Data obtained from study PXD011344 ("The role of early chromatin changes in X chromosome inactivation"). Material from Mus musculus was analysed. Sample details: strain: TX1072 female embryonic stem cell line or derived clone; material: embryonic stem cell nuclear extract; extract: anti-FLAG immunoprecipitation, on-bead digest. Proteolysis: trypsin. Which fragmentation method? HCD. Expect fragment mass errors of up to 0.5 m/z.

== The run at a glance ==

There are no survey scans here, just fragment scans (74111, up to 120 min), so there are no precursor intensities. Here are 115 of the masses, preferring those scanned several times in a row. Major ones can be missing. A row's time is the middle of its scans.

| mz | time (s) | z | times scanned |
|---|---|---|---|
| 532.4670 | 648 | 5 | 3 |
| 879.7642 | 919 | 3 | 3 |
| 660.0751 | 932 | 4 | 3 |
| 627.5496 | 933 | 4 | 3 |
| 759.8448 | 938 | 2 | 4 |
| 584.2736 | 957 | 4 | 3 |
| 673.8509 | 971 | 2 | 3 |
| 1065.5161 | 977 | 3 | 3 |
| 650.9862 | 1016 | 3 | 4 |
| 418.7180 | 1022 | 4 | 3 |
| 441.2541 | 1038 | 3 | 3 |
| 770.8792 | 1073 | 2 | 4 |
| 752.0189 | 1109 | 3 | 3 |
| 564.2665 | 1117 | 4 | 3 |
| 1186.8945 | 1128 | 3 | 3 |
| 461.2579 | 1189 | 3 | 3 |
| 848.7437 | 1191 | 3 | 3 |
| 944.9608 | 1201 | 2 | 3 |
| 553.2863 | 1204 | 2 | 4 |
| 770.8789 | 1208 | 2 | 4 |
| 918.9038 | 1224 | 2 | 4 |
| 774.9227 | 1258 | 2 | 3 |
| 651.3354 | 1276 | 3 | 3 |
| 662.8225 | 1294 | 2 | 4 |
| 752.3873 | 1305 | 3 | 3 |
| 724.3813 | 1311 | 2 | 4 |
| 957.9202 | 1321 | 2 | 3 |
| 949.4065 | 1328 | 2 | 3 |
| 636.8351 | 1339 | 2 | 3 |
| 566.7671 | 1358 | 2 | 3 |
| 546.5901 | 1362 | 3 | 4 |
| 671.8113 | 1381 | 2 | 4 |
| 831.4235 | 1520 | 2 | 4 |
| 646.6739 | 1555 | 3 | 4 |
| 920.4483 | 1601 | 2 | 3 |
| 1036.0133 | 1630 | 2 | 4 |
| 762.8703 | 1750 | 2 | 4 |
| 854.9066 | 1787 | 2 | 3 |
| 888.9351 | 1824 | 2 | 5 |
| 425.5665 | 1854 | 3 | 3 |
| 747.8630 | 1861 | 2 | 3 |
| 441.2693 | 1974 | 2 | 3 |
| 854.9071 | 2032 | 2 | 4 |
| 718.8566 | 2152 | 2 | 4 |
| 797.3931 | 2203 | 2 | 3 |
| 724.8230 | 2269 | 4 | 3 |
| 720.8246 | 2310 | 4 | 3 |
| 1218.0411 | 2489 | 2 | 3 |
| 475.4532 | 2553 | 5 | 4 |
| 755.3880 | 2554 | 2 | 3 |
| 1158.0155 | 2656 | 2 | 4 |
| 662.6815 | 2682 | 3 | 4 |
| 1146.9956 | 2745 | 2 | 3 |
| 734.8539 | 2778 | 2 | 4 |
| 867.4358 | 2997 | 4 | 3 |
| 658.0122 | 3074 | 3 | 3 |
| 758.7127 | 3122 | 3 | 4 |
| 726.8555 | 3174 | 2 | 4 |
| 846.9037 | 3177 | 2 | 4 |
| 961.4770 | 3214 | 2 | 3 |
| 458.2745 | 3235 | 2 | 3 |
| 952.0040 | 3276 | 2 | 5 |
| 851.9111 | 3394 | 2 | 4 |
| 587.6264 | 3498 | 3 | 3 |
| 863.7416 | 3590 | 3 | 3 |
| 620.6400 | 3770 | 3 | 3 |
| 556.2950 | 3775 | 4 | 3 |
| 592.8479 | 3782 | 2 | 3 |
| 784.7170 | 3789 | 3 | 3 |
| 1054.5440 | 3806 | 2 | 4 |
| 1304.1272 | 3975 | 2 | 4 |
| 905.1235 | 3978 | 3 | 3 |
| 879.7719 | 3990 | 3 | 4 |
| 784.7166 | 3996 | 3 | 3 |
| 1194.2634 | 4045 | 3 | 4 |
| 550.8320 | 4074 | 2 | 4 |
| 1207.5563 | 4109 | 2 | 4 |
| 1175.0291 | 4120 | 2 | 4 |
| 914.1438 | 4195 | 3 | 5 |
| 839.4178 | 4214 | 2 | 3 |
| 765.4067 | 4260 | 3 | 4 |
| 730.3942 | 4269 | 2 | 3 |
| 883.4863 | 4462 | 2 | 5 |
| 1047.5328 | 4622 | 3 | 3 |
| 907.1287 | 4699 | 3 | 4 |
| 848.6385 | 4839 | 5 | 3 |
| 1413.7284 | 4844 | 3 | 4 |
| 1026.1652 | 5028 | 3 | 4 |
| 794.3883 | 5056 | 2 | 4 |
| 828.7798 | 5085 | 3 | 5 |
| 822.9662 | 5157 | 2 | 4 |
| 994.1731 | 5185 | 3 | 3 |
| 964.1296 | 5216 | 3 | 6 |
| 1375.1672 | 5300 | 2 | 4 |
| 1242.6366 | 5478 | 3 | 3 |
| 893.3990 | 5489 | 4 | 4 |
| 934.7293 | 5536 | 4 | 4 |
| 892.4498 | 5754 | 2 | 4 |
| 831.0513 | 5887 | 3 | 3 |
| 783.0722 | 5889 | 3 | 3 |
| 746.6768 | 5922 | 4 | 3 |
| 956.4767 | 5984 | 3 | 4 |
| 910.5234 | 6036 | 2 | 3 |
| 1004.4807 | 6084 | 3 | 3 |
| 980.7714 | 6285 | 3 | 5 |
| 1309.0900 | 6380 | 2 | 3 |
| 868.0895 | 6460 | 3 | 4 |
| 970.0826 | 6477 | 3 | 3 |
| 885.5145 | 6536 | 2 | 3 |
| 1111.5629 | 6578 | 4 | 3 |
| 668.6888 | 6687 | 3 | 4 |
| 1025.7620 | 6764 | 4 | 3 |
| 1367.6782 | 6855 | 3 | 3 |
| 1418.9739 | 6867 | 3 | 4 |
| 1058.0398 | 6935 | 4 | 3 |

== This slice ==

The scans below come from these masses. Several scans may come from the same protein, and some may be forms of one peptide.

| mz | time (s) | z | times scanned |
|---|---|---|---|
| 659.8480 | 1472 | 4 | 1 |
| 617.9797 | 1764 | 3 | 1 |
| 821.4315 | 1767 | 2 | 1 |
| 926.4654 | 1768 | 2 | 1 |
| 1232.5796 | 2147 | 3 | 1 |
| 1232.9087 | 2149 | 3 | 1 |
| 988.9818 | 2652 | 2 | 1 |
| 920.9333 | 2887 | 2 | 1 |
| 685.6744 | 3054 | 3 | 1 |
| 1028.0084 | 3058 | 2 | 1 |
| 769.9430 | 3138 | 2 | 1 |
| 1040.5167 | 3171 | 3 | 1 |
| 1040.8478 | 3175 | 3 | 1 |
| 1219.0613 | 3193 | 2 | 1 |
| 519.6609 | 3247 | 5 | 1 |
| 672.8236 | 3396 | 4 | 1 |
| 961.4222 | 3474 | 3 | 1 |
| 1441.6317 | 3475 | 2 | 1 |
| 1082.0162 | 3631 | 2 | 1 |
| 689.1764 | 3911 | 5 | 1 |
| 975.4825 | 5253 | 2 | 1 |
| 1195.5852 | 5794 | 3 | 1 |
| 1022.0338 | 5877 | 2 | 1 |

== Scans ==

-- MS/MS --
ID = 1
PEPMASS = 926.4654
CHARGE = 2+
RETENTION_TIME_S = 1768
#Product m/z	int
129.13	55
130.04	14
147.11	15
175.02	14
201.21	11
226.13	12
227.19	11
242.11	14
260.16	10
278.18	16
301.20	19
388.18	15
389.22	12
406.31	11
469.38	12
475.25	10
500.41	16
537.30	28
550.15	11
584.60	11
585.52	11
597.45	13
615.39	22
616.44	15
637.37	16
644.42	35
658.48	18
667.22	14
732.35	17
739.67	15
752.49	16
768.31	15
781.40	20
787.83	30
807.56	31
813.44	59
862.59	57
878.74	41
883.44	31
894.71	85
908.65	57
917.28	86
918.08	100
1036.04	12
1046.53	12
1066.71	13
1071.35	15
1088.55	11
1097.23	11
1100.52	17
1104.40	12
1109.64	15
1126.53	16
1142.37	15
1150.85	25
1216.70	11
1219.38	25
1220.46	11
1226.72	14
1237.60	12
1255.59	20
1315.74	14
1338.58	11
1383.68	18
Annotated peaks:
147.11 → y1 +K
278.18 → y2 +M
406.31 → y3 +Q
537.30 → y4 +M
1126.53 → y9
1255.59 → y10 +E
1383.68 → y11 +K
862.59 → y14++ +PGW
226.13 → b2 +KP
469.38 → b4 +GW
597.45 → b5 +K
1088.55 → b9
1216.70 → b10 +Q
1315.74 → b11 +V
658.48 → b11++
129.13 → y1-H2O
260.16 → y2-H2O
388.18 → y3-H2O
1237.60 → y10-H2O
917.28 → p-H2O++
Interpretation: KPGWKETNFQVMQMK (confidence 99%)
From: Cytoskeleton-associated protein 5 (Ckap5, A2AGT5)

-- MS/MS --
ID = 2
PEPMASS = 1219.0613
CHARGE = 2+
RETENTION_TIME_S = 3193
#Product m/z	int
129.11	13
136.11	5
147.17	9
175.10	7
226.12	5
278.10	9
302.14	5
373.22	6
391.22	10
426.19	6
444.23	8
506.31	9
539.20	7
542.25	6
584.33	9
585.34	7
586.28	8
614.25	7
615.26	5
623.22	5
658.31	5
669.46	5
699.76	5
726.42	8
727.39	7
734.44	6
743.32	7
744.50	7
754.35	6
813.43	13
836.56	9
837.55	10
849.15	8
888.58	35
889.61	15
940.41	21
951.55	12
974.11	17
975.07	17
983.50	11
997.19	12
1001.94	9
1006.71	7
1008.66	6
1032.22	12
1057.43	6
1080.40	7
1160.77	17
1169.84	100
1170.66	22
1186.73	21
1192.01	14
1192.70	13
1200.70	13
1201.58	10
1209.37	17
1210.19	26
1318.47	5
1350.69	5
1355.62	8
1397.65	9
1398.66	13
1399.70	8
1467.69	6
Annotated peaks: -
Interpretation: no confident match

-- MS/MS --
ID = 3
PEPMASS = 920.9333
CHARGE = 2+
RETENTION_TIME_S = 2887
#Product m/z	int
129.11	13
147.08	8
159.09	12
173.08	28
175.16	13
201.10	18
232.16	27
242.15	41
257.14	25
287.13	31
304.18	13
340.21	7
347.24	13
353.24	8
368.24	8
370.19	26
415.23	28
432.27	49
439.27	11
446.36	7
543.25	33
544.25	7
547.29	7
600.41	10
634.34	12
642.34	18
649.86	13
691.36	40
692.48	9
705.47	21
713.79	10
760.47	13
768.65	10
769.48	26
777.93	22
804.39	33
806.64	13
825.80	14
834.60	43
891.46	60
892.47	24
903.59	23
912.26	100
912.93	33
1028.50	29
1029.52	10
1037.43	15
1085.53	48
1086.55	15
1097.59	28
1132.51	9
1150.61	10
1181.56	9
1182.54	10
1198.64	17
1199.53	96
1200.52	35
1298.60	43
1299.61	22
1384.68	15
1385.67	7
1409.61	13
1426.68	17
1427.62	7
Annotated peaks:
175.16 → y1 +R
232.16 → y2 +G
432.27 → y4 +AE
547.29 → y5 +D
634.34 → y6 +S
691.36 → y7 +G
804.39 → y8 +L
891.46 → y9 +S
446.36 → y9++
1028.50 → y10 +H
1085.53 → y11 +G
1199.53 → y12 +N
600.41 → y12++
1298.60 → y13 +V
649.86 → y13++
1426.68 → y14 +Q
713.79 → y14++
777.93 → y15++ +Q
834.60 → y16++ +L
287.13 → b2 +(ac)-ML
415.23 → b3 +Q
543.25 → b4 +Q
642.34 → b5 +V
1037.43 → b9
1150.61 → b10 +L
1181.56 → y12-H2O
1182.54 → y12-NH3
1132.51 → b10-H2O
1409.61 → b13 or y14-NH3
912.26 → p-H2O++
544.25 → b4 13C
692.48 → y7 13C
892.47 → y9 13C
1029.52 → y10 13C
1086.55 → y11 13C
1200.52 → y12 13C
1299.61 → y13 13C
1427.62 → y14 13C
Interpretation: (ac)-MLQQVNGHSLGSDAEGR (confidence 99%)
From: Unconventional myosin-XIX (Myo19, Q5SV80)

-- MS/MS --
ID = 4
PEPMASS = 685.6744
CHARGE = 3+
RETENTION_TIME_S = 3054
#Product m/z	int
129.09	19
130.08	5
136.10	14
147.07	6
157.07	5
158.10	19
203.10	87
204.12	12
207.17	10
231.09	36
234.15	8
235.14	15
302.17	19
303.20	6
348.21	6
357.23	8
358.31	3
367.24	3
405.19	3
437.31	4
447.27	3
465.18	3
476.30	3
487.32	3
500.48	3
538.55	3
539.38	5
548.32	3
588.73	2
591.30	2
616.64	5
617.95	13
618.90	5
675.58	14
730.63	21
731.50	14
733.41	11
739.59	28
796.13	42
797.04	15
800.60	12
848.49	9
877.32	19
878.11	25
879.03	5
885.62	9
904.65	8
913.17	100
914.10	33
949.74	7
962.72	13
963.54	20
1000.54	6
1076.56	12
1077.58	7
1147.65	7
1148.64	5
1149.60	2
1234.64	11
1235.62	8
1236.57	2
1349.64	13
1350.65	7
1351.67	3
Annotated peaks:
147.07 → y1 +K
234.15 → y2 +S
733.41 → y6
367.24 → y6++
848.49 → y7 +D
963.54 → y8 +D
1076.56 → y9 +L
1147.65 → y10 +A
1234.64 → y11 +S
617.95 → y11++
1349.64 → y12 +D
675.58 → y12++
739.59 → y13++ +Q
796.13 → y14++ +L
877.32 → y15++ +Y
913.17 → y16++ +A
962.72 → y17++ +V
231.09 → b2 +MV
302.17 → b3 +A
465.18 → b4 +Y
129.09 → y1-H2O
447.27 → b4-H2O
203.10 → a2
437.31 → a4
136.10 → imm(Y)
1077.58 → y9 13C
1148.64 → y10 13C
1235.62 → y11 13C
1350.65 → y12 13C
Interpretation: MVAYLQDSALDDERLTSK (confidence 99%)
From: GRB10-interacting GYF protein 2 (Gigyf2, Q6Y7W8)

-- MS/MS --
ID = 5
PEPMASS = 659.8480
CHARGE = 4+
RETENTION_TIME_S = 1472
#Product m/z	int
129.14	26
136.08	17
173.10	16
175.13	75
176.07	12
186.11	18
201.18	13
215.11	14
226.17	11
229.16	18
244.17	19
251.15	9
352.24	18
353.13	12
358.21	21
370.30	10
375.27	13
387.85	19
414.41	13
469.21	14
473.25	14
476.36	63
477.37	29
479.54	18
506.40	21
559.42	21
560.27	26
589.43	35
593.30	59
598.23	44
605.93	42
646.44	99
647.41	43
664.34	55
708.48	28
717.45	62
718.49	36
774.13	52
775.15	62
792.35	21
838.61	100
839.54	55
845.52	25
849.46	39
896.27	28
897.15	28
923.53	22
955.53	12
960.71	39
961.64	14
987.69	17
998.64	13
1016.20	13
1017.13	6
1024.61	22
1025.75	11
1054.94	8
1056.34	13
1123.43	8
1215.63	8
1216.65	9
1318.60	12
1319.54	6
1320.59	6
Annotated peaks:
175.13 → y1 +R
375.27 → y3 +SI
476.36 → y4 +T
589.43 → y5 +I
646.44 → y6 +G
717.45 → y7 +A
845.52 → y8 +Q
1216.65 → y11 +QQD
775.15 → b14++
598.23 → b16+++ +QD
960.71 → b17++ +Q
664.34 → b18+++ +A
1024.61 → b19++ +G
849.46 → b8-H2O
647.41 → y6 13C
718.49 → y7 13C
Interpretation: LPSDRPSNKVQTPQQDQAGITSIR (confidence 90%)
From: Unconventional myosin-XIX (Myo19, Q5SV80)

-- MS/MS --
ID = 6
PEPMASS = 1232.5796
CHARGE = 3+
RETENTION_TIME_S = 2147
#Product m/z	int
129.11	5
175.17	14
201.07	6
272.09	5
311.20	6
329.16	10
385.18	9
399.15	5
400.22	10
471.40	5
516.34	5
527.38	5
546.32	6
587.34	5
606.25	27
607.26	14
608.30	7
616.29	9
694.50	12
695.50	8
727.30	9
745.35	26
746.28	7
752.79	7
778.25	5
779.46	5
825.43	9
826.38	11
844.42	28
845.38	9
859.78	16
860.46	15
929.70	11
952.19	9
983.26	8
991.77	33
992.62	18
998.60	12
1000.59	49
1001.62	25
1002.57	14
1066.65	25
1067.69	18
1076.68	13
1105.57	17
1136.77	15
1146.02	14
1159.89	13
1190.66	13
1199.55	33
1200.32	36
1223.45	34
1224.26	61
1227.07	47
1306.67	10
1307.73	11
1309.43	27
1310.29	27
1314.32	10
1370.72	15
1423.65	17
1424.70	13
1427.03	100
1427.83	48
Annotated peaks:
175.17 → y1 +R
1105.57 → y9
694.50 → y18+++
1076.68 → y19++ +A
1314.32 → y24++
1427.03 → y26++ +PQ
129.11 → b2 +AG
329.16 → b4 +AE
400.22 → b5 +A
616.29 → b7 +SE
745.35 → b8 +E
844.42 → b9 +V
471.40 → b10++ +P
311.20 → b4-H2O
727.30 → b8-H2O
826.38 → b9-H2O
1370.72 → y11 or b14
746.28 → b8 13C
845.38 → b9 13C
Interpretation: AGAEASEEVPQTSLSSARPGTPSDHQPQEATQFER (confidence 90%)
From: GRB10-interacting GYF protein 2 (Gigyf2, Q6Y7W8)

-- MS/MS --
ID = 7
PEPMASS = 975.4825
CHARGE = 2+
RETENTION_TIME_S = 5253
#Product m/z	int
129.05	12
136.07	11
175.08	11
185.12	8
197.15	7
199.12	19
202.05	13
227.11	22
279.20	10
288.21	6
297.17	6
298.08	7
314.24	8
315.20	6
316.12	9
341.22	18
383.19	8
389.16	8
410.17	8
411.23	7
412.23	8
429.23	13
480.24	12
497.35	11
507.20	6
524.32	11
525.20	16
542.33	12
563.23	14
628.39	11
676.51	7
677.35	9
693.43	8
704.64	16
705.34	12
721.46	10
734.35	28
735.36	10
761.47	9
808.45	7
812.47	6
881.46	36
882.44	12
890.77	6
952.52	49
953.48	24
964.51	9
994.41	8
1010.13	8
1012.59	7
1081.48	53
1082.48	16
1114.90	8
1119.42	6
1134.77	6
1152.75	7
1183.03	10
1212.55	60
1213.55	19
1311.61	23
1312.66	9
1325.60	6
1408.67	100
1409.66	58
Annotated peaks:
175.08 → y1 +R
288.21 → y2 +L
389.16 → y3 +T
563.23 → y5 +AC
677.35 → y6 +N
734.35 → y7 +G
881.46 → y8 +F
952.52 → y9 +A
1081.48 → y10 +E
1212.55 → y11 +M
1311.61 → y12 +V
1408.67 → y13 +P
227.11 → b2 +IL
341.22 → b3 +N
542.33 → b5 +SN
410.17 → b4-H2O
524.32 → b5-H2O
525.20 → b5-NH3
721.46 → b7-NH3
199.12 → a2
735.36 → y7 13C
882.44 → y8 13C
953.48 → y9 13C
1082.48 → y10 13C
1213.55 → y11 13C
1312.66 → y12 13C
1409.66 → y13 13C
Interpretation: ILNSNPVMEAFGNACTLR (confidence 99%)
From: Unconventional myosin-XIX (Myo19, Q5SV80)

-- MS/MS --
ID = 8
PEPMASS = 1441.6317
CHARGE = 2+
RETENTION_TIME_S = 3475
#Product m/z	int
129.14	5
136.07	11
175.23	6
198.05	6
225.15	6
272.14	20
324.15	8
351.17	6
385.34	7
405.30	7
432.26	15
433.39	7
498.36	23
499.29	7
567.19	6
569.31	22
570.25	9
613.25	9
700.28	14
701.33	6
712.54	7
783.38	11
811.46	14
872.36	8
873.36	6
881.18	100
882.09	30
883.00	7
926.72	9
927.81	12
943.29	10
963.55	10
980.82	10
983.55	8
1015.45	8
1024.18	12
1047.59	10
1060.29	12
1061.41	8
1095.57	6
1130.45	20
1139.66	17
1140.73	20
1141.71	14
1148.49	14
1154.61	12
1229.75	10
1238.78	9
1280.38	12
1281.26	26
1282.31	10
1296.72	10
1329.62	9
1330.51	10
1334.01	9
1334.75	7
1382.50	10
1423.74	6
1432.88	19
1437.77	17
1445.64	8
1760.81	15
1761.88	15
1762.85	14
Annotated peaks:
175.23 → y1 +R
272.14 → y2 +P
385.34 → y3 +L
498.36 → y4 +L
613.25 → y5 +D
712.54 → y6 +V
811.46 → y7 +V
926.72 → y8 +D
1154.61 → y11 +GGN
1437.77 → y14 +PGE
1329.62 → y26++
225.15 → b2 +HS
700.28 → b7
1015.45 → b10 +EGE
1130.45 → b11 +D
1445.64 → b14 +GEE
1140.73 → y22-H2O++
567.19 → b6-H2O
1432.88 → p-H2O++
499.29 → y4 13C
701.33 → b7 13C
Interpretation: HSTSATDEGEDGEEPGEGGNDVVDLLPR (confidence 99%)
From: Cytoskeleton-associated protein 5 (Ckap5, A2AGT5)

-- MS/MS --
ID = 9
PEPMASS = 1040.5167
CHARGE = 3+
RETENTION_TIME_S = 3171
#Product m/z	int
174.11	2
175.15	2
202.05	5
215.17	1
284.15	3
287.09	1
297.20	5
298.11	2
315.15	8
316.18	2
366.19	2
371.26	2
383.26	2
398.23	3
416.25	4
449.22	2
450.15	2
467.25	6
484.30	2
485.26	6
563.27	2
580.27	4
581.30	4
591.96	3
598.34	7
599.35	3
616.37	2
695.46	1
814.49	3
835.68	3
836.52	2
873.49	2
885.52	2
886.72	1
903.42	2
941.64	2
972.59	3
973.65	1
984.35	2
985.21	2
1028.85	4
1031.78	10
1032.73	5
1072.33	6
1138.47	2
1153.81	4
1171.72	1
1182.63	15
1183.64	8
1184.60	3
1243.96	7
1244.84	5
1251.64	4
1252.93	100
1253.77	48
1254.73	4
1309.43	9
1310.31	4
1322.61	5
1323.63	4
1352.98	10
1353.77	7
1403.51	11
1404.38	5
Annotated peaks:
885.52 → y8
972.59 → y9 +S
1182.63 → y11 +PL
591.96 → y11++
941.64 → y17++
1072.33 → y20++ +SSS
1252.93 → y23++ +PTY
1309.43 → y24++ +L
1352.98 → y25++ +S
1403.51 → y26++ +T
202.05 → b2 +NS
315.15 → b3 +L
416.25 → b4 +T
616.37 → b6 +SL
297.20 → b3-H2O
398.23 → b4-H2O
485.26 → b5-H2O
598.34 → b6-H2O
886.72 → y8 13C
973.65 → y9 13C
1183.64 → y11 13C
Interpretation: NSLTSLPTYSSSYSQHLAPLSASTSHINR (confidence 99%)
From: Leucine zipper putative tumor suppressor 3 (Lzts3, A2AHG0)

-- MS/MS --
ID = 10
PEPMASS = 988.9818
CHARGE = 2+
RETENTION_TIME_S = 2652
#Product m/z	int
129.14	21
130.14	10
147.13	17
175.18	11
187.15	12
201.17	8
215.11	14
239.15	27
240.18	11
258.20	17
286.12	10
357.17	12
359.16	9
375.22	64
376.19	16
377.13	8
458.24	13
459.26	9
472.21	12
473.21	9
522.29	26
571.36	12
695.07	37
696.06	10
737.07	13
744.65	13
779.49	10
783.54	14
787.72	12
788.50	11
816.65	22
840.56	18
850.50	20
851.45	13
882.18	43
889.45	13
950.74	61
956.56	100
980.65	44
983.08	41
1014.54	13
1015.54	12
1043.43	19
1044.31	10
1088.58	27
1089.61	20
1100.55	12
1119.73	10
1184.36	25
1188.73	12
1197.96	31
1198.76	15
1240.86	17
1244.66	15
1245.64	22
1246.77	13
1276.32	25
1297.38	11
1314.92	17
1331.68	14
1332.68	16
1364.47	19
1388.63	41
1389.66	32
Annotated peaks:
147.13 → y1 +K
375.22 → y3 +PM
522.29 → y4 +F
779.49 → y6 +QE
850.50 → y7 +A
1088.58 → y9 +TH
1244.66 → y11 +GV
1331.68 → y12 +S
1388.63 → y13 +G
695.07 → y13++
744.65 → y14++ +V
816.65 → y16++ +GS
882.18 → y17++ +M
215.11 → b2 +LT
889.45 → b10
129.14 → y1-H2O
357.17 → y3-H2O
472.21 → b5-H2O
571.36 → b6-H2O
187.15 → a2
376.19 → y3 13C
851.45 → y7 13C
1089.61 → y9 13C
1389.66 → y13 13C
Interpretation: LTMGSVGSGVTHAQEFPMK (confidence 99%)
From: Leucine zipper putative tumor suppressor 3 (Lzts3, A2AHG0)

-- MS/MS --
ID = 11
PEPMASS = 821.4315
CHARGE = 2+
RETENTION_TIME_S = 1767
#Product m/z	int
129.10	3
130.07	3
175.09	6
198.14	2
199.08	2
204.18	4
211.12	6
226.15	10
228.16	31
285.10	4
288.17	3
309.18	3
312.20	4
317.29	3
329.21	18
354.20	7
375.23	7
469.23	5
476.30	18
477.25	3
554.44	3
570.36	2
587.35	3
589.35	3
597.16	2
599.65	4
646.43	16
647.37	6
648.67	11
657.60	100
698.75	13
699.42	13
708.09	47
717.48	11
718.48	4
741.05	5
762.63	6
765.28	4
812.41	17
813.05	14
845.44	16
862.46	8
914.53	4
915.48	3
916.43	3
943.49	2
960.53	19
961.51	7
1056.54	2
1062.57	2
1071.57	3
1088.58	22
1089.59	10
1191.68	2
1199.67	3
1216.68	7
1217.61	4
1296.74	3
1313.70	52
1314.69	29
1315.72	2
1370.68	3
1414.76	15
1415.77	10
Relative to scan 5, the neutral mass is about 994.51 Da lighter. The peaks in common include that scan's y1, y3, y4, y5, y6, y7, y8 and y11.
Annotated peaks:
175.09 → y1 +R
288.17 → y2 +I
375.23 → y3 +S
476.30 → y4 +T
589.35 → y5 +I
646.43 → y6 +G
717.48 → y7 +A
845.44 → y8 +Q
960.53 → y9 +D
1088.58 → y10 +Q
1216.68 → y11 +Q
1313.70 → y12 +P
657.60 → y12++
1414.76 → y13 +T
708.09 → y13++
228.16 → b2 +VQ
329.21 → b3 +T
554.44 → b5 +PQ
699.42 → y7-H2O
943.49 → y9-NH3
1071.57 → y10-NH3
1199.67 → y11-NH3
1296.74 → y12-NH3
211.12 → b2-NH3
312.20 → b3-NH3
812.41 → p-H2O++
477.25 → y4 13C
647.37 → y6 13C
718.48 → y7 13C
961.51 → y9 13C
1089.59 → y10 13C
1217.61 → y11 13C
1314.69 → y12 13C
1415.77 → y13 13C
Interpretation: VQTPQQDQAGITSIR (confidence 99%)
From: Unconventional myosin-XIX (Myo19, Q5SV80)

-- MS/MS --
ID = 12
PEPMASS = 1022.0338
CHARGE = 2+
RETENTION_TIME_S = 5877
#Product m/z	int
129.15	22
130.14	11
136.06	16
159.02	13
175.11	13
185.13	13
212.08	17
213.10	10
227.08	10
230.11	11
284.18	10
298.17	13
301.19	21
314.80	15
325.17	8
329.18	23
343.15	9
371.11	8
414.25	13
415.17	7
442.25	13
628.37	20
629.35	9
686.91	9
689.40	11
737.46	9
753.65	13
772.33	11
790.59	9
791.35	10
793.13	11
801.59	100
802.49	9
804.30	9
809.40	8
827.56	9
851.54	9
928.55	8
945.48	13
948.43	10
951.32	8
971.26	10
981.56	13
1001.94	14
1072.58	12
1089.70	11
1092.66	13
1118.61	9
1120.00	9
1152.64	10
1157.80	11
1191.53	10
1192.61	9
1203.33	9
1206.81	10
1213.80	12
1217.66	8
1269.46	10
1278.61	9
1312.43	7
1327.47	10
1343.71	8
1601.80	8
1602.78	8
Annotated peaks:
1601.80 → y14
801.59 → y14++
230.11 → b3 +ASA
329.18 → b4 +V
442.25 → b5 +L
737.46 → b8 +PPT
129.15 → y1-H2O
945.48 → y8-NH3
1072.58 → y9-H2O
212.08 → b3-H2O
301.19 → a4
414.25 → a5
1602.78 → y14 13C
Interpretation: ASAVLPPTCIQLLDSSNWK (confidence 90%)
From: Cytoskeleton-associated protein 5 (Ckap5, A2AGT5)

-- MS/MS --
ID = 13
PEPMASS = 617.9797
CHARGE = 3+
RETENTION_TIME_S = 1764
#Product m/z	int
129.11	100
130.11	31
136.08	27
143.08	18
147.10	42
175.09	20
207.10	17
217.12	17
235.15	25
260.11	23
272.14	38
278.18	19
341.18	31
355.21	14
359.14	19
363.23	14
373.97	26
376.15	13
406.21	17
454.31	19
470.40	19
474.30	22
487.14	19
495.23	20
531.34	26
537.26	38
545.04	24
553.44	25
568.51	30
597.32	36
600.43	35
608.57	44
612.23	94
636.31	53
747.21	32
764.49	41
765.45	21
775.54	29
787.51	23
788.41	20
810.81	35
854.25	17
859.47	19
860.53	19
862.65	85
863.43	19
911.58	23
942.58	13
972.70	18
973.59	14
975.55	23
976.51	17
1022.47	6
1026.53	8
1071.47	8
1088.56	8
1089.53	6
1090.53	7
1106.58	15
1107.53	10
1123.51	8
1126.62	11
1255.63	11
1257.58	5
The same neutral mass as scan 1, at another charge and at about the same time. Recurring here: scan 1's b9, y1, y2, y3, y4, y9, y10 and y14++.
Annotated peaks:
147.10 → y1 +K
278.18 → y2 +M
406.21 → y3 +Q
537.26 → y4 +M
636.31 → y5 +V
764.49 → y6 +Q
911.58 → y7 +F
1126.62 → y9 +TN
1255.63 → y10 +E
862.65 → y14++
235.15 → b4++
597.32 → b5 +K
1088.56 → b9
545.04 → b9++
608.57 → b10++ +Q
129.11 → y1-H2O
260.11 → y2-H2O
1071.47 → b9-NH3
612.23 → p-H2O+++
765.45 → y6 13C
1089.53 → b9 13C
Interpretation: KPGWKETNFQVMQMK (confidence 99%)
From: Cytoskeleton-associated protein 5 (Ckap5, A2AGT5)

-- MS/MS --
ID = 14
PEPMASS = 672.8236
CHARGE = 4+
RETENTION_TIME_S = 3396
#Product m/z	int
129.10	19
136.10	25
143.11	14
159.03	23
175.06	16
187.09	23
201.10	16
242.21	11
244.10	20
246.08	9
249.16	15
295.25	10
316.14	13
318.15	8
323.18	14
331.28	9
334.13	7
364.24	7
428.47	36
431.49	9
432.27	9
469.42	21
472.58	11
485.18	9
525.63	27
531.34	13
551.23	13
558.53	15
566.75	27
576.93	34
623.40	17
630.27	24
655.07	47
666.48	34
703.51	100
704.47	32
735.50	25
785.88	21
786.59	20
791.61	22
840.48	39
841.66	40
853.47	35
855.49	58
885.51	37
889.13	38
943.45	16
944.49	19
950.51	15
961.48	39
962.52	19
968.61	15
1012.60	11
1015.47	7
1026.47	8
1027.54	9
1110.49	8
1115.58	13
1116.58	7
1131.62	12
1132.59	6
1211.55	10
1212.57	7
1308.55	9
Annotated peaks:
175.06 → y1 +R
432.27 → y3 +QE
1211.55 → y10
1308.55 → y11 +P
703.51 → y12++ +P
469.42 → y12+++
576.93 → y16+++
853.47 → y23+++
318.15 → b2 +MW
531.34 → b4 +GR
630.27 → b5 +V
364.24 → b6++ +P
961.48 → b8 +FS
1115.58 → b10 +PG
558.53 → b10++
950.51 → b18++
1015.47 → b19++ +E
855.49 → y16-H2O++
943.45 → b8-H2O
944.49 → b8-NH3
655.07 → y11++ or y18+++
159.03 → imm(W)
962.52 → b8 13C
1116.58 → b10 13C
Interpretation: MWGRVPFSPGPAPPPHMGELDQER (confidence 99%)
From: GRB10-interacting GYF protein 2 (Gigyf2, Q6Y7W8)

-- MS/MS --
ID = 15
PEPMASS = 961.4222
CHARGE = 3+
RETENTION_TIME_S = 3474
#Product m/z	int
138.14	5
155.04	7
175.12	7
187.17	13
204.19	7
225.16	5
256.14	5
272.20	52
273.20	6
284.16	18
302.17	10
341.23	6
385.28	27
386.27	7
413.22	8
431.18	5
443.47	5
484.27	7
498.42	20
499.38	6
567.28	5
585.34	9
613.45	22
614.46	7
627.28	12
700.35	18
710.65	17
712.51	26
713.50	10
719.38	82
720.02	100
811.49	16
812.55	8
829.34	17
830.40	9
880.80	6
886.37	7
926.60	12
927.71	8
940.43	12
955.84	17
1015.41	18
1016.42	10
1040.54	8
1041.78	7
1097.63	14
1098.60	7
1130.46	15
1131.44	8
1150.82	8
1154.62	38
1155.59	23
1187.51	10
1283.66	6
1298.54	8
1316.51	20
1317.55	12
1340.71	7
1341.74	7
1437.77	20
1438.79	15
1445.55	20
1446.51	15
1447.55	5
The same neutral mass as scan 8, in a different charge state and at about the same time. Shared peaks include that scan's y3, y4, y5, y6, y7, y8, y11 and y14.
Annotated peaks:
175.12 → y1 +R
272.20 → y2 +P
385.28 → y3 +L
498.42 → y4 +L
613.45 → y5 +D
712.51 → y6 +V
811.49 → y7 +V
926.60 → y8 +D
1040.54 → y9 +N
1097.63 → y10 +G
1154.62 → y11 +G
1283.66 → y12 +E
1340.71 → y13 +G
1437.77 → y14 +P
719.38 → y14++
225.16 → b2 +HS
413.22 → b4 +TS
484.27 → b5 +A
585.34 → b6 +T
700.35 → b7 +D
829.34 → b8 +E
886.37 → b9 +G
1015.41 → b10 +E
1130.46 → b11 +D
1187.51 → b12 +G
1316.51 → b13 +E
1445.55 → b14 +E
567.28 → b6-H2O
1298.54 → b13-H2O
955.84 → p-H2O+++
386.27 → y3 13C
499.38 → y4 13C
614.46 → y5 13C
713.50 → y6 13C
812.55 → y7 13C
830.40 → b8 13C
927.71 → y8 13C
1016.42 → b10 13C
1098.60 → y10 13C
1131.44 → b11 13C
1155.59 → y11 13C
1317.55 → b13 13C
1341.74 → y13 13C
1438.79 → y14 13C
1446.51 → b14 13C
Interpretation: HSTSATDEGEDGEEPGEGGNDVVDLLPR (confidence 99%)
From: Cytoskeleton-associated protein 5 (Ckap5, A2AGT5)

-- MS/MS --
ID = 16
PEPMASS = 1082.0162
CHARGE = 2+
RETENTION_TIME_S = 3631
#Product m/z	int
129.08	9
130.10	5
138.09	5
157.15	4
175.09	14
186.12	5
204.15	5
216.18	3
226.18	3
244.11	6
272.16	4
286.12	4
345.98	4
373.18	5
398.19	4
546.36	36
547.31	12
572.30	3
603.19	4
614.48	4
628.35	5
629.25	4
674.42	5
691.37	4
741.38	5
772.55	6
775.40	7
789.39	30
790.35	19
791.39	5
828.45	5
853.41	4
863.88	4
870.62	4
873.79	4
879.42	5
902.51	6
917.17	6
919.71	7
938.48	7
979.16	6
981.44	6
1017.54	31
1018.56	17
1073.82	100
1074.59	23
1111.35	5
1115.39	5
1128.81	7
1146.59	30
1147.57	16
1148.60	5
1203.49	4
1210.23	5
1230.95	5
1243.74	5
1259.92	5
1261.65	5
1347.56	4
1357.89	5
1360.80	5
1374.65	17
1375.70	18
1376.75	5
Annotated peaks:
175.09 → y1 +R
546.36 → y5
775.40 → y7 +ND
1261.65 → y11
1374.65 → y12 +L
286.12 → b2 +RE
674.42 → b5 +FQL
789.39 → b6 +D
902.51 → b7 +L
157.15 → y1-H2O
129.08 → a1
1360.80 → a11
1017.54 → y9 or b8
1146.59 → y10 or b9
547.31 → y5 13C
790.35 → b6 13C
1375.70 → y12 13C
Interpretation: REFQLDLDEIENDNGTVR (confidence 99%)
From: Cytoskeleton-associated protein 5 (Ckap5, A2AGT5)

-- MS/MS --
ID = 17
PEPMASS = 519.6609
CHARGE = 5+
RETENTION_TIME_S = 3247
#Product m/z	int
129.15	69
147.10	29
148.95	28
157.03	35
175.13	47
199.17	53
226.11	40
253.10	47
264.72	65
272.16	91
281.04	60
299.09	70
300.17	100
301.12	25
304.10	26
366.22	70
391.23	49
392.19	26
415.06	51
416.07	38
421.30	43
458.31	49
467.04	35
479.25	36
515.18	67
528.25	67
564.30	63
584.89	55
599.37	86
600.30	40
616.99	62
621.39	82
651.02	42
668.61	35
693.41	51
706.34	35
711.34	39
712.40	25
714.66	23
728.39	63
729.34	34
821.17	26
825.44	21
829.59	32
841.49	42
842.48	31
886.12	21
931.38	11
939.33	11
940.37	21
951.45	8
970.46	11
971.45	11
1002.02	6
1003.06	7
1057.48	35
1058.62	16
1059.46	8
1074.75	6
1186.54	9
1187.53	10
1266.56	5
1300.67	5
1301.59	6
Annotated peaks:
175.13 → y1 +R
391.23 → y3 +LC
528.25 → y4 +H
264.72 → y4++
599.37 → y5 +A
300.17 → y5++
728.39 → y6 +E
841.49 → y7 +L
421.30 → y7++
970.46 → y8 +E
1057.48 → y9 +S
1186.54 → y10 +E
1300.67 → y11 +N
651.02 → y11++
714.66 → y12++ +K
515.18 → y13+++ +N
829.59 → y14++ +D
886.12 → y15++ +I
951.45 → y16++ +M
1002.02 → y17++ +T
668.61 → y17+++
479.25 → b4
693.41 → b6 +LT
199.17 → a2
600.30 → y5 13C
729.34 → y6 13C
Interpretation: ILDHLTMIDNKNESELEAHLCR (confidence 99%)
From: Cytoskeleton-associated protein 5 (Ckap5, A2AGT5)

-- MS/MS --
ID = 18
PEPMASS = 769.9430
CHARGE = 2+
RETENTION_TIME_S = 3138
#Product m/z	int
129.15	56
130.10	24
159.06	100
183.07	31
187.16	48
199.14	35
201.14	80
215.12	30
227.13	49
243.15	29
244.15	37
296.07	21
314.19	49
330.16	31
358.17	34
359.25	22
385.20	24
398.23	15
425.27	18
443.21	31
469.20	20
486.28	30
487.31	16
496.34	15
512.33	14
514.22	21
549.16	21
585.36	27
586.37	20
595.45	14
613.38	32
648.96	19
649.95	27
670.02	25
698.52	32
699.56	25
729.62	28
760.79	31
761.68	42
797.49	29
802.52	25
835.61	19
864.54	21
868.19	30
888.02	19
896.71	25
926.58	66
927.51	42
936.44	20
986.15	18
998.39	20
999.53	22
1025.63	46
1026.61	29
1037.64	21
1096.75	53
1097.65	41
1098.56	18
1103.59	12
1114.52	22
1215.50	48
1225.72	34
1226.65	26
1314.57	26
Annotated peaks:
244.15 → y2 +PK
358.17 → y3 +N
486.28 → y4 +K
585.36 → y5 +V
698.52 → y6 +L
797.49 → y7 +V
926.58 → y8 +E
1025.63 → y9 +V
1096.75 → y10 +A
1225.72 → y11 +E
670.02 → y12++ +L
201.14 → b2 +EA
314.19 → b3 +L
443.21 → b4 +E
514.22 → b5 +A
129.15 → y1-H2O
227.13 → y2-NH3
469.20 → y4-NH3
183.07 → b2-H2O
296.07 → b3-H2O
425.27 → b4-H2O
496.34 → b5-H2O
595.45 → b6-H2O
936.44 → b9-H2O
613.38 → b6 or y11++
760.79 → p-H2O++
927.51 → y8 13C
1026.61 → y9 13C
1097.65 → y10 13C
1226.65 → y11 13C
Interpretation: EALEAVEVLVKNPK (confidence 99%)
From: Cytoskeleton-associated protein 5 (Ckap5, A2AGT5)

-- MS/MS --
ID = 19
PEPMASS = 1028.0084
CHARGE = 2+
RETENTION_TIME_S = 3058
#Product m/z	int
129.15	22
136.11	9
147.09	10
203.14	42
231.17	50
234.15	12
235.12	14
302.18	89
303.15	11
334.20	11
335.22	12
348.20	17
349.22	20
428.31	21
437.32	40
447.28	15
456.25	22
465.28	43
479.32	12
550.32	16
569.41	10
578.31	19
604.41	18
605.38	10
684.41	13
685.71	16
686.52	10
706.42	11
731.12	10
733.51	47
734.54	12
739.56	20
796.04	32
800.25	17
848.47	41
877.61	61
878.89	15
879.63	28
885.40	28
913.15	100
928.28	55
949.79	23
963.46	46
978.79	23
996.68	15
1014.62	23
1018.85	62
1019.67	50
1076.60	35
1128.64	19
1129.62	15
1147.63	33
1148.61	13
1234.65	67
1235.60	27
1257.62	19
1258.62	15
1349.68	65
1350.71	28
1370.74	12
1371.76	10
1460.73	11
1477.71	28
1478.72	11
The same neutral mass as scan 4, at another charge and at about the same time. Shared peaks include scan 4's y9, y10, y11, y12, y13++, y14++, y15++ and y16++.
Annotated peaks:
147.09 → y1 +K
234.15 → y2 +S
335.22 → y3 +T
604.41 → y5 +RL
733.51 → y6 +E
848.47 → y7 +D
963.46 → y8 +D
1076.60 → y9 +L
1147.63 → y10 +A
1234.65 → y11 +S
1349.68 → y12 +D
1477.71 → y13 +Q
739.56 → y13++
796.04 → y14++ +L
877.61 → y15++ +Y
913.15 → y16++ +A
231.17 → b2 +MV
302.18 → b3 +A
465.28 → b4 +Y
578.31 → b5 +L
706.42 → b6 +Q
129.15 → y1-H2O
1460.73 → y13-NH3
447.28 → b4-H2O
203.14 → a2
550.32 → a5
1018.85 → p-H2O++
136.11 → imm(Y)
605.38 → y5 13C
734.54 → y6 13C
1148.61 → y10 13C
1235.60 → y11 13C
1350.71 → y12 13C
1478.72 → y13 13C
Interpretation: MVAYLQDSALDDERLTSK (confidence 99%)
From: GRB10-interacting GYF protein 2 (Gigyf2, Q6Y7W8)

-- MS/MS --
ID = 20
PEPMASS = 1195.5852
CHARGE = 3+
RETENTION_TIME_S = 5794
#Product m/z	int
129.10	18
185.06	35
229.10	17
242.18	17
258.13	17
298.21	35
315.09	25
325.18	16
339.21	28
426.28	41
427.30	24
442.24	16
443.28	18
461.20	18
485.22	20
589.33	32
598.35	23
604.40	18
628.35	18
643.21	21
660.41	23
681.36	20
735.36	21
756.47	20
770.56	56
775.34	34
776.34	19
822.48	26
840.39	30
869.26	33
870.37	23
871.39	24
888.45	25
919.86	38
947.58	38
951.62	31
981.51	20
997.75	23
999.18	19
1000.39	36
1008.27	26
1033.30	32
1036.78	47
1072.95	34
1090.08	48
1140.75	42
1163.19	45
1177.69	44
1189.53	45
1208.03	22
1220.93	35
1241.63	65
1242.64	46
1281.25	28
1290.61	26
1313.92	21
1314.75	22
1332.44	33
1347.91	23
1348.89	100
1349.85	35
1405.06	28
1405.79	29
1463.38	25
Annotated peaks:
442.24 → y4
598.35 → y5 +R
735.36 → y6 +H
822.48 → y7 +S
951.62 → y8 +E
1177.69 → y10 +LL
869.26 → y15++
919.86 → y16++ +T
1405.79 → y26++
1463.38 → y27++ +D
185.06 → b2 +SP
298.21 → b3 +L
426.28 → b4 +Q
589.33 → b5 +Y
660.41 → b6 +A
775.34 → b7 +D
888.45 → b8 +I
229.10 → y2-NH3
871.39 → b8-NH3
1189.53 → p-H2O+++
776.34 → b7 13C
Interpretation: SPLQYADICPDPSASCVTGFNQILLESHRPVQV (confidence 99%)
From: Unconventional myosin-XIX (Myo19, Q5SV80)

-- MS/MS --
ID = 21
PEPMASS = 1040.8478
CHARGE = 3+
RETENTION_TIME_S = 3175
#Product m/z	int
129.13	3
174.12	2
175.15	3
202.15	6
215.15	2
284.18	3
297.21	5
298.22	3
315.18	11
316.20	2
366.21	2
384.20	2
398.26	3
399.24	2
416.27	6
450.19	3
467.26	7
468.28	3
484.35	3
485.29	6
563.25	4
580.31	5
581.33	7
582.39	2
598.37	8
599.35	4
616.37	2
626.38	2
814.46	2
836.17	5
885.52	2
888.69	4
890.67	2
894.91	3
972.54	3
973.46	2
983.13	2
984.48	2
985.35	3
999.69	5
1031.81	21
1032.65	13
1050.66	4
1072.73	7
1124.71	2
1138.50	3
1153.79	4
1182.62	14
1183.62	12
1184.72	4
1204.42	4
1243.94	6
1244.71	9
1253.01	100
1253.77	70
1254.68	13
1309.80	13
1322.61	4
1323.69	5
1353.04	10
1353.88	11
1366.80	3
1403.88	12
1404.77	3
Relative to scan 9, the neutral mass is about 0.99 Da heavier. Shared peaks include that scan's y8, y9, y11, y20++, y23++, y24++, y25++ and y26++.
Annotated peaks:
175.15 → y1 +R
626.38 → y5
885.52 → y8 +AST
972.54 → y9 +S
1182.62 → y11 +PL
1366.80 → y13 +LA
1072.73 → y20++
1253.01 → y23++ +PTY
1309.80 → y24++ +L
1353.04 → y25++ +S
1403.88 → y26++ +T
202.15 → b2 +NS
315.18 → b3 +L
416.27 → b4 +T
616.37 → b6 +SL
297.21 → b3-H2O
398.26 → b4-H2O
485.29 → b5-H2O
598.37 → b6-H2O
174.12 → a2
973.46 → y9 13C
1183.62 → y11 13C
Interpretation: NSLTSLPTYSSSYSQ(deam)HLAPLSASTSHINR (confidence 85%); or another sequence or form (confidence 15%)
From: Leucine zipper putative tumor suppressor 3 (Lzts3, A2AHG0)

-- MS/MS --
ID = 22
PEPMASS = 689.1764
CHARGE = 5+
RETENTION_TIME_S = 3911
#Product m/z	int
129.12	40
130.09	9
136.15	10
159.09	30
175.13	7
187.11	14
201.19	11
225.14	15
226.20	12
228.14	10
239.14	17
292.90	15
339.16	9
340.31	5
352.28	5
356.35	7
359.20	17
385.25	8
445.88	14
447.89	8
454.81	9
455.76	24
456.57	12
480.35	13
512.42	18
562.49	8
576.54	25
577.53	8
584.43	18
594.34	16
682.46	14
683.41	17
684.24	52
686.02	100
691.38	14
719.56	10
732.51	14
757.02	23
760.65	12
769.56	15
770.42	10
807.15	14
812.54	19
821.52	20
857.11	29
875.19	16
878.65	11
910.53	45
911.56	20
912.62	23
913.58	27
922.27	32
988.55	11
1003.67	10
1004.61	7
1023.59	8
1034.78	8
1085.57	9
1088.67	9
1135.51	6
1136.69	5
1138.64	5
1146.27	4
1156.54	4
Annotated peaks:
175.13 → y1 +R
359.20 → y3 +PS
584.43 → y5 +PK
292.90 → y5++
910.53 → y9
455.76 → y9++
1023.59 → y10 +L
512.42 → y10++
576.54 → y11++ +K
988.55 → y26+++
239.14 → b2 +HT
352.28 → b3 +L
480.35 → b4 +Q
594.34 → b5 +N
821.52 → b7 +IN
454.81 → b8++ +S
1135.51 → b10 +VQ
1003.67 → b17++
1146.27 → b19++ +WV
912.62 → y16++ or y24+++
159.09 → imm(W)
911.56 → y9 13C
1136.69 → b10 13C
Interpretation: HTLQNINSVQLKELEEEWVKLPTGAPKPSR (confidence 99%)
From: Cytoskeleton-associated protein 5 (Ckap5, A2AGT5)

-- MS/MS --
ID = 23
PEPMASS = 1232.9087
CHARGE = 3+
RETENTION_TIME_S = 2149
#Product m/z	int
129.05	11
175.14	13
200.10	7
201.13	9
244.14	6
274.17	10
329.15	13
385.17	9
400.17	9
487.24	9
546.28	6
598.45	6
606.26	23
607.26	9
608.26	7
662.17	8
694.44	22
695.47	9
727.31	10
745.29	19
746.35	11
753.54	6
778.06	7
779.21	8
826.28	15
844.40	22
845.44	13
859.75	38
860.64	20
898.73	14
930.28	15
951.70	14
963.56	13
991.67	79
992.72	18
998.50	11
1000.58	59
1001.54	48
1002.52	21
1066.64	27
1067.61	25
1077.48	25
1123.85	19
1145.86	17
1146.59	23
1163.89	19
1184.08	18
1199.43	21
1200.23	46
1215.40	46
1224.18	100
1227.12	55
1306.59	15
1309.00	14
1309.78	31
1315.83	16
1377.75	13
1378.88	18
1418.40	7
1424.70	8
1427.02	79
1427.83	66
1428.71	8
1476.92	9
Annotated peaks:
175.14 → y1 +R
1378.88 → y25++
1427.02 → y26++ +P
1476.92 → y27++ +V
1123.85 → y31+++
129.05 → b2 +AG
200.10 → b3 +A
329.15 → b4 +E
400.17 → b5 +A
487.24 → b6 +S
244.14 → b6++
745.29 → b8 +EE
844.40 → b9 +V
1418.40 → y26-H2O++
598.45 → b7-H2O
727.31 → b8-H2O
826.28 → b9-H2O
963.56 → y17++ or b20++
1163.89 → b24++ or y21++
1227.12 → p-H2O+++
746.35 → b8 13C
845.44 → b9 13C
Interpretation: AGAEASEEVPQTSLSSARPGTPSDHQ(deam)PQEATQFER (confidence 25%); or AGAEASEEVPQTSLSSARPGTPSDHQPQEATQ(deam)FER (confidence 25%); or AGAEASEEVPQTSLSSARPGTPSDHQPQ(deam)EATQFER (confidence 20%); or AGAEASEEVPQTSLSSARPGTPSDHQPQEATQFER as its M+1 isotope (confidence 5%); or another sequence or form (confidence 25%)
From: GRB10-interacting GYF protein 2 (Gigyf2, Q6Y7W8), if the peptide is right

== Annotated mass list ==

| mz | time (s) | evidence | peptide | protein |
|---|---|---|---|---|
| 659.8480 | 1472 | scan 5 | LPSDRPSNKVQTPQQDQAGITSIR | Myo19 |
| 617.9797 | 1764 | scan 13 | KPGWKETNFQVMQMK | Ckap5 |
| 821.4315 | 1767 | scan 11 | VQTPQQDQAGITSIR | Myo19 |
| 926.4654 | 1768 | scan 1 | KPGWKETNFQVMQMK | Ckap5 |
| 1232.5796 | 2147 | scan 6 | AGAEASEEVPQTSLSSARPGTPSDHQPQEATQFER | Gigyf2 |
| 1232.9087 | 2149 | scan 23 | AGAEASEEVPQTSLSSARPGTPSDHQ(deam)PQEATQFER (only a guess) | Gigyf2, if the peptide is right |
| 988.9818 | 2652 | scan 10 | LTMGSVGSGVTHAQEFPMK | Lzts3 |
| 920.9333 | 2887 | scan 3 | (ac)-MLQQVNGHSLGSDAEGR | Myo19 |
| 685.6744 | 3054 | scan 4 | MVAYLQDSALDDERLTSK | Gigyf2 |
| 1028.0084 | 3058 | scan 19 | MVAYLQDSALDDERLTSK | Gigyf2 |
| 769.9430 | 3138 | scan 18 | EALEAVEVLVKNPK | Ckap5 |
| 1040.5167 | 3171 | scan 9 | NSLTSLPTYSSSYSQHLAPLSASTSHINR | Lzts3 |
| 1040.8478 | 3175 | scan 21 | NSLTSLPTYSSSYSQ(deam)HLAPLSASTSHINR | Lzts3 |
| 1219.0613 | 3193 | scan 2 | not assigned | - |
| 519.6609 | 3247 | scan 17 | ILDHLTMIDNKNESELEAHLCR | Ckap5 |
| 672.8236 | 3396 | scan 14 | MWGRVPFSPGPAPPPHMGELDQER | Gigyf2 |
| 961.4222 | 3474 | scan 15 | HSTSATDEGEDGEEPGEGGNDVVDLLPR | Ckap5 |
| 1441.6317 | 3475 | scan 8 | HSTSATDEGEDGEEPGEGGNDVVDLLPR | Ckap5 |
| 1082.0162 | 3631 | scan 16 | REFQLDLDEIENDNGTVR | Ckap5 |
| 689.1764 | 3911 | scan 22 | HTLQNINSVQLKELEEEWVKLPTGAPKPSR | Ckap5 |
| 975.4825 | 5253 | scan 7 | ILNSNPVMEAFGNACTLR | Myo19 |
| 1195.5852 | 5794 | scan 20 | SPLQYADICPDPSASCVTGFNQILLESHRPVQV | Myo19 |
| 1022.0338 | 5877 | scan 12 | ASAVLPPTCIQLLDSSNWK | Ckap5 |

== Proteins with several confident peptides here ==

- Scans 1, 8, 12, 13, 15, 16, 17, 18 and 22: 7 peptides of Cytoskeleton-associated protein 5 (Ckap5, A2AGT5). These scans cover residues 201-230, 298-311, 596-614, 647-661, 827-854, 1482-1499 and 1775-1796 of its 2032 residues.
- Scans 3, 5, 7, 11 and 20: 5 peptides of Unconventional myosin-XIX (Myo19, Q5SV80). These scans cover residues 1-17, 172-189, 894-917 and 931-963 of its 963 residues.
- Scans 4, 6, 14 and 19: 3 peptides of GRB10-interacting GYF protein 2 (Gigyf2, Q6Y7W8). These scans cover residues 363-397, 499-516 and 587-610 of its 1291 residues. Scan 23 may belong here too.
- Scans 9, 10 and 21: 2 peptides of Leucine zipper putative tumor suppressor 3 (Lzts3, A2AHG0). These scans cover residues 65-83 and 252-280 of its 700 residues.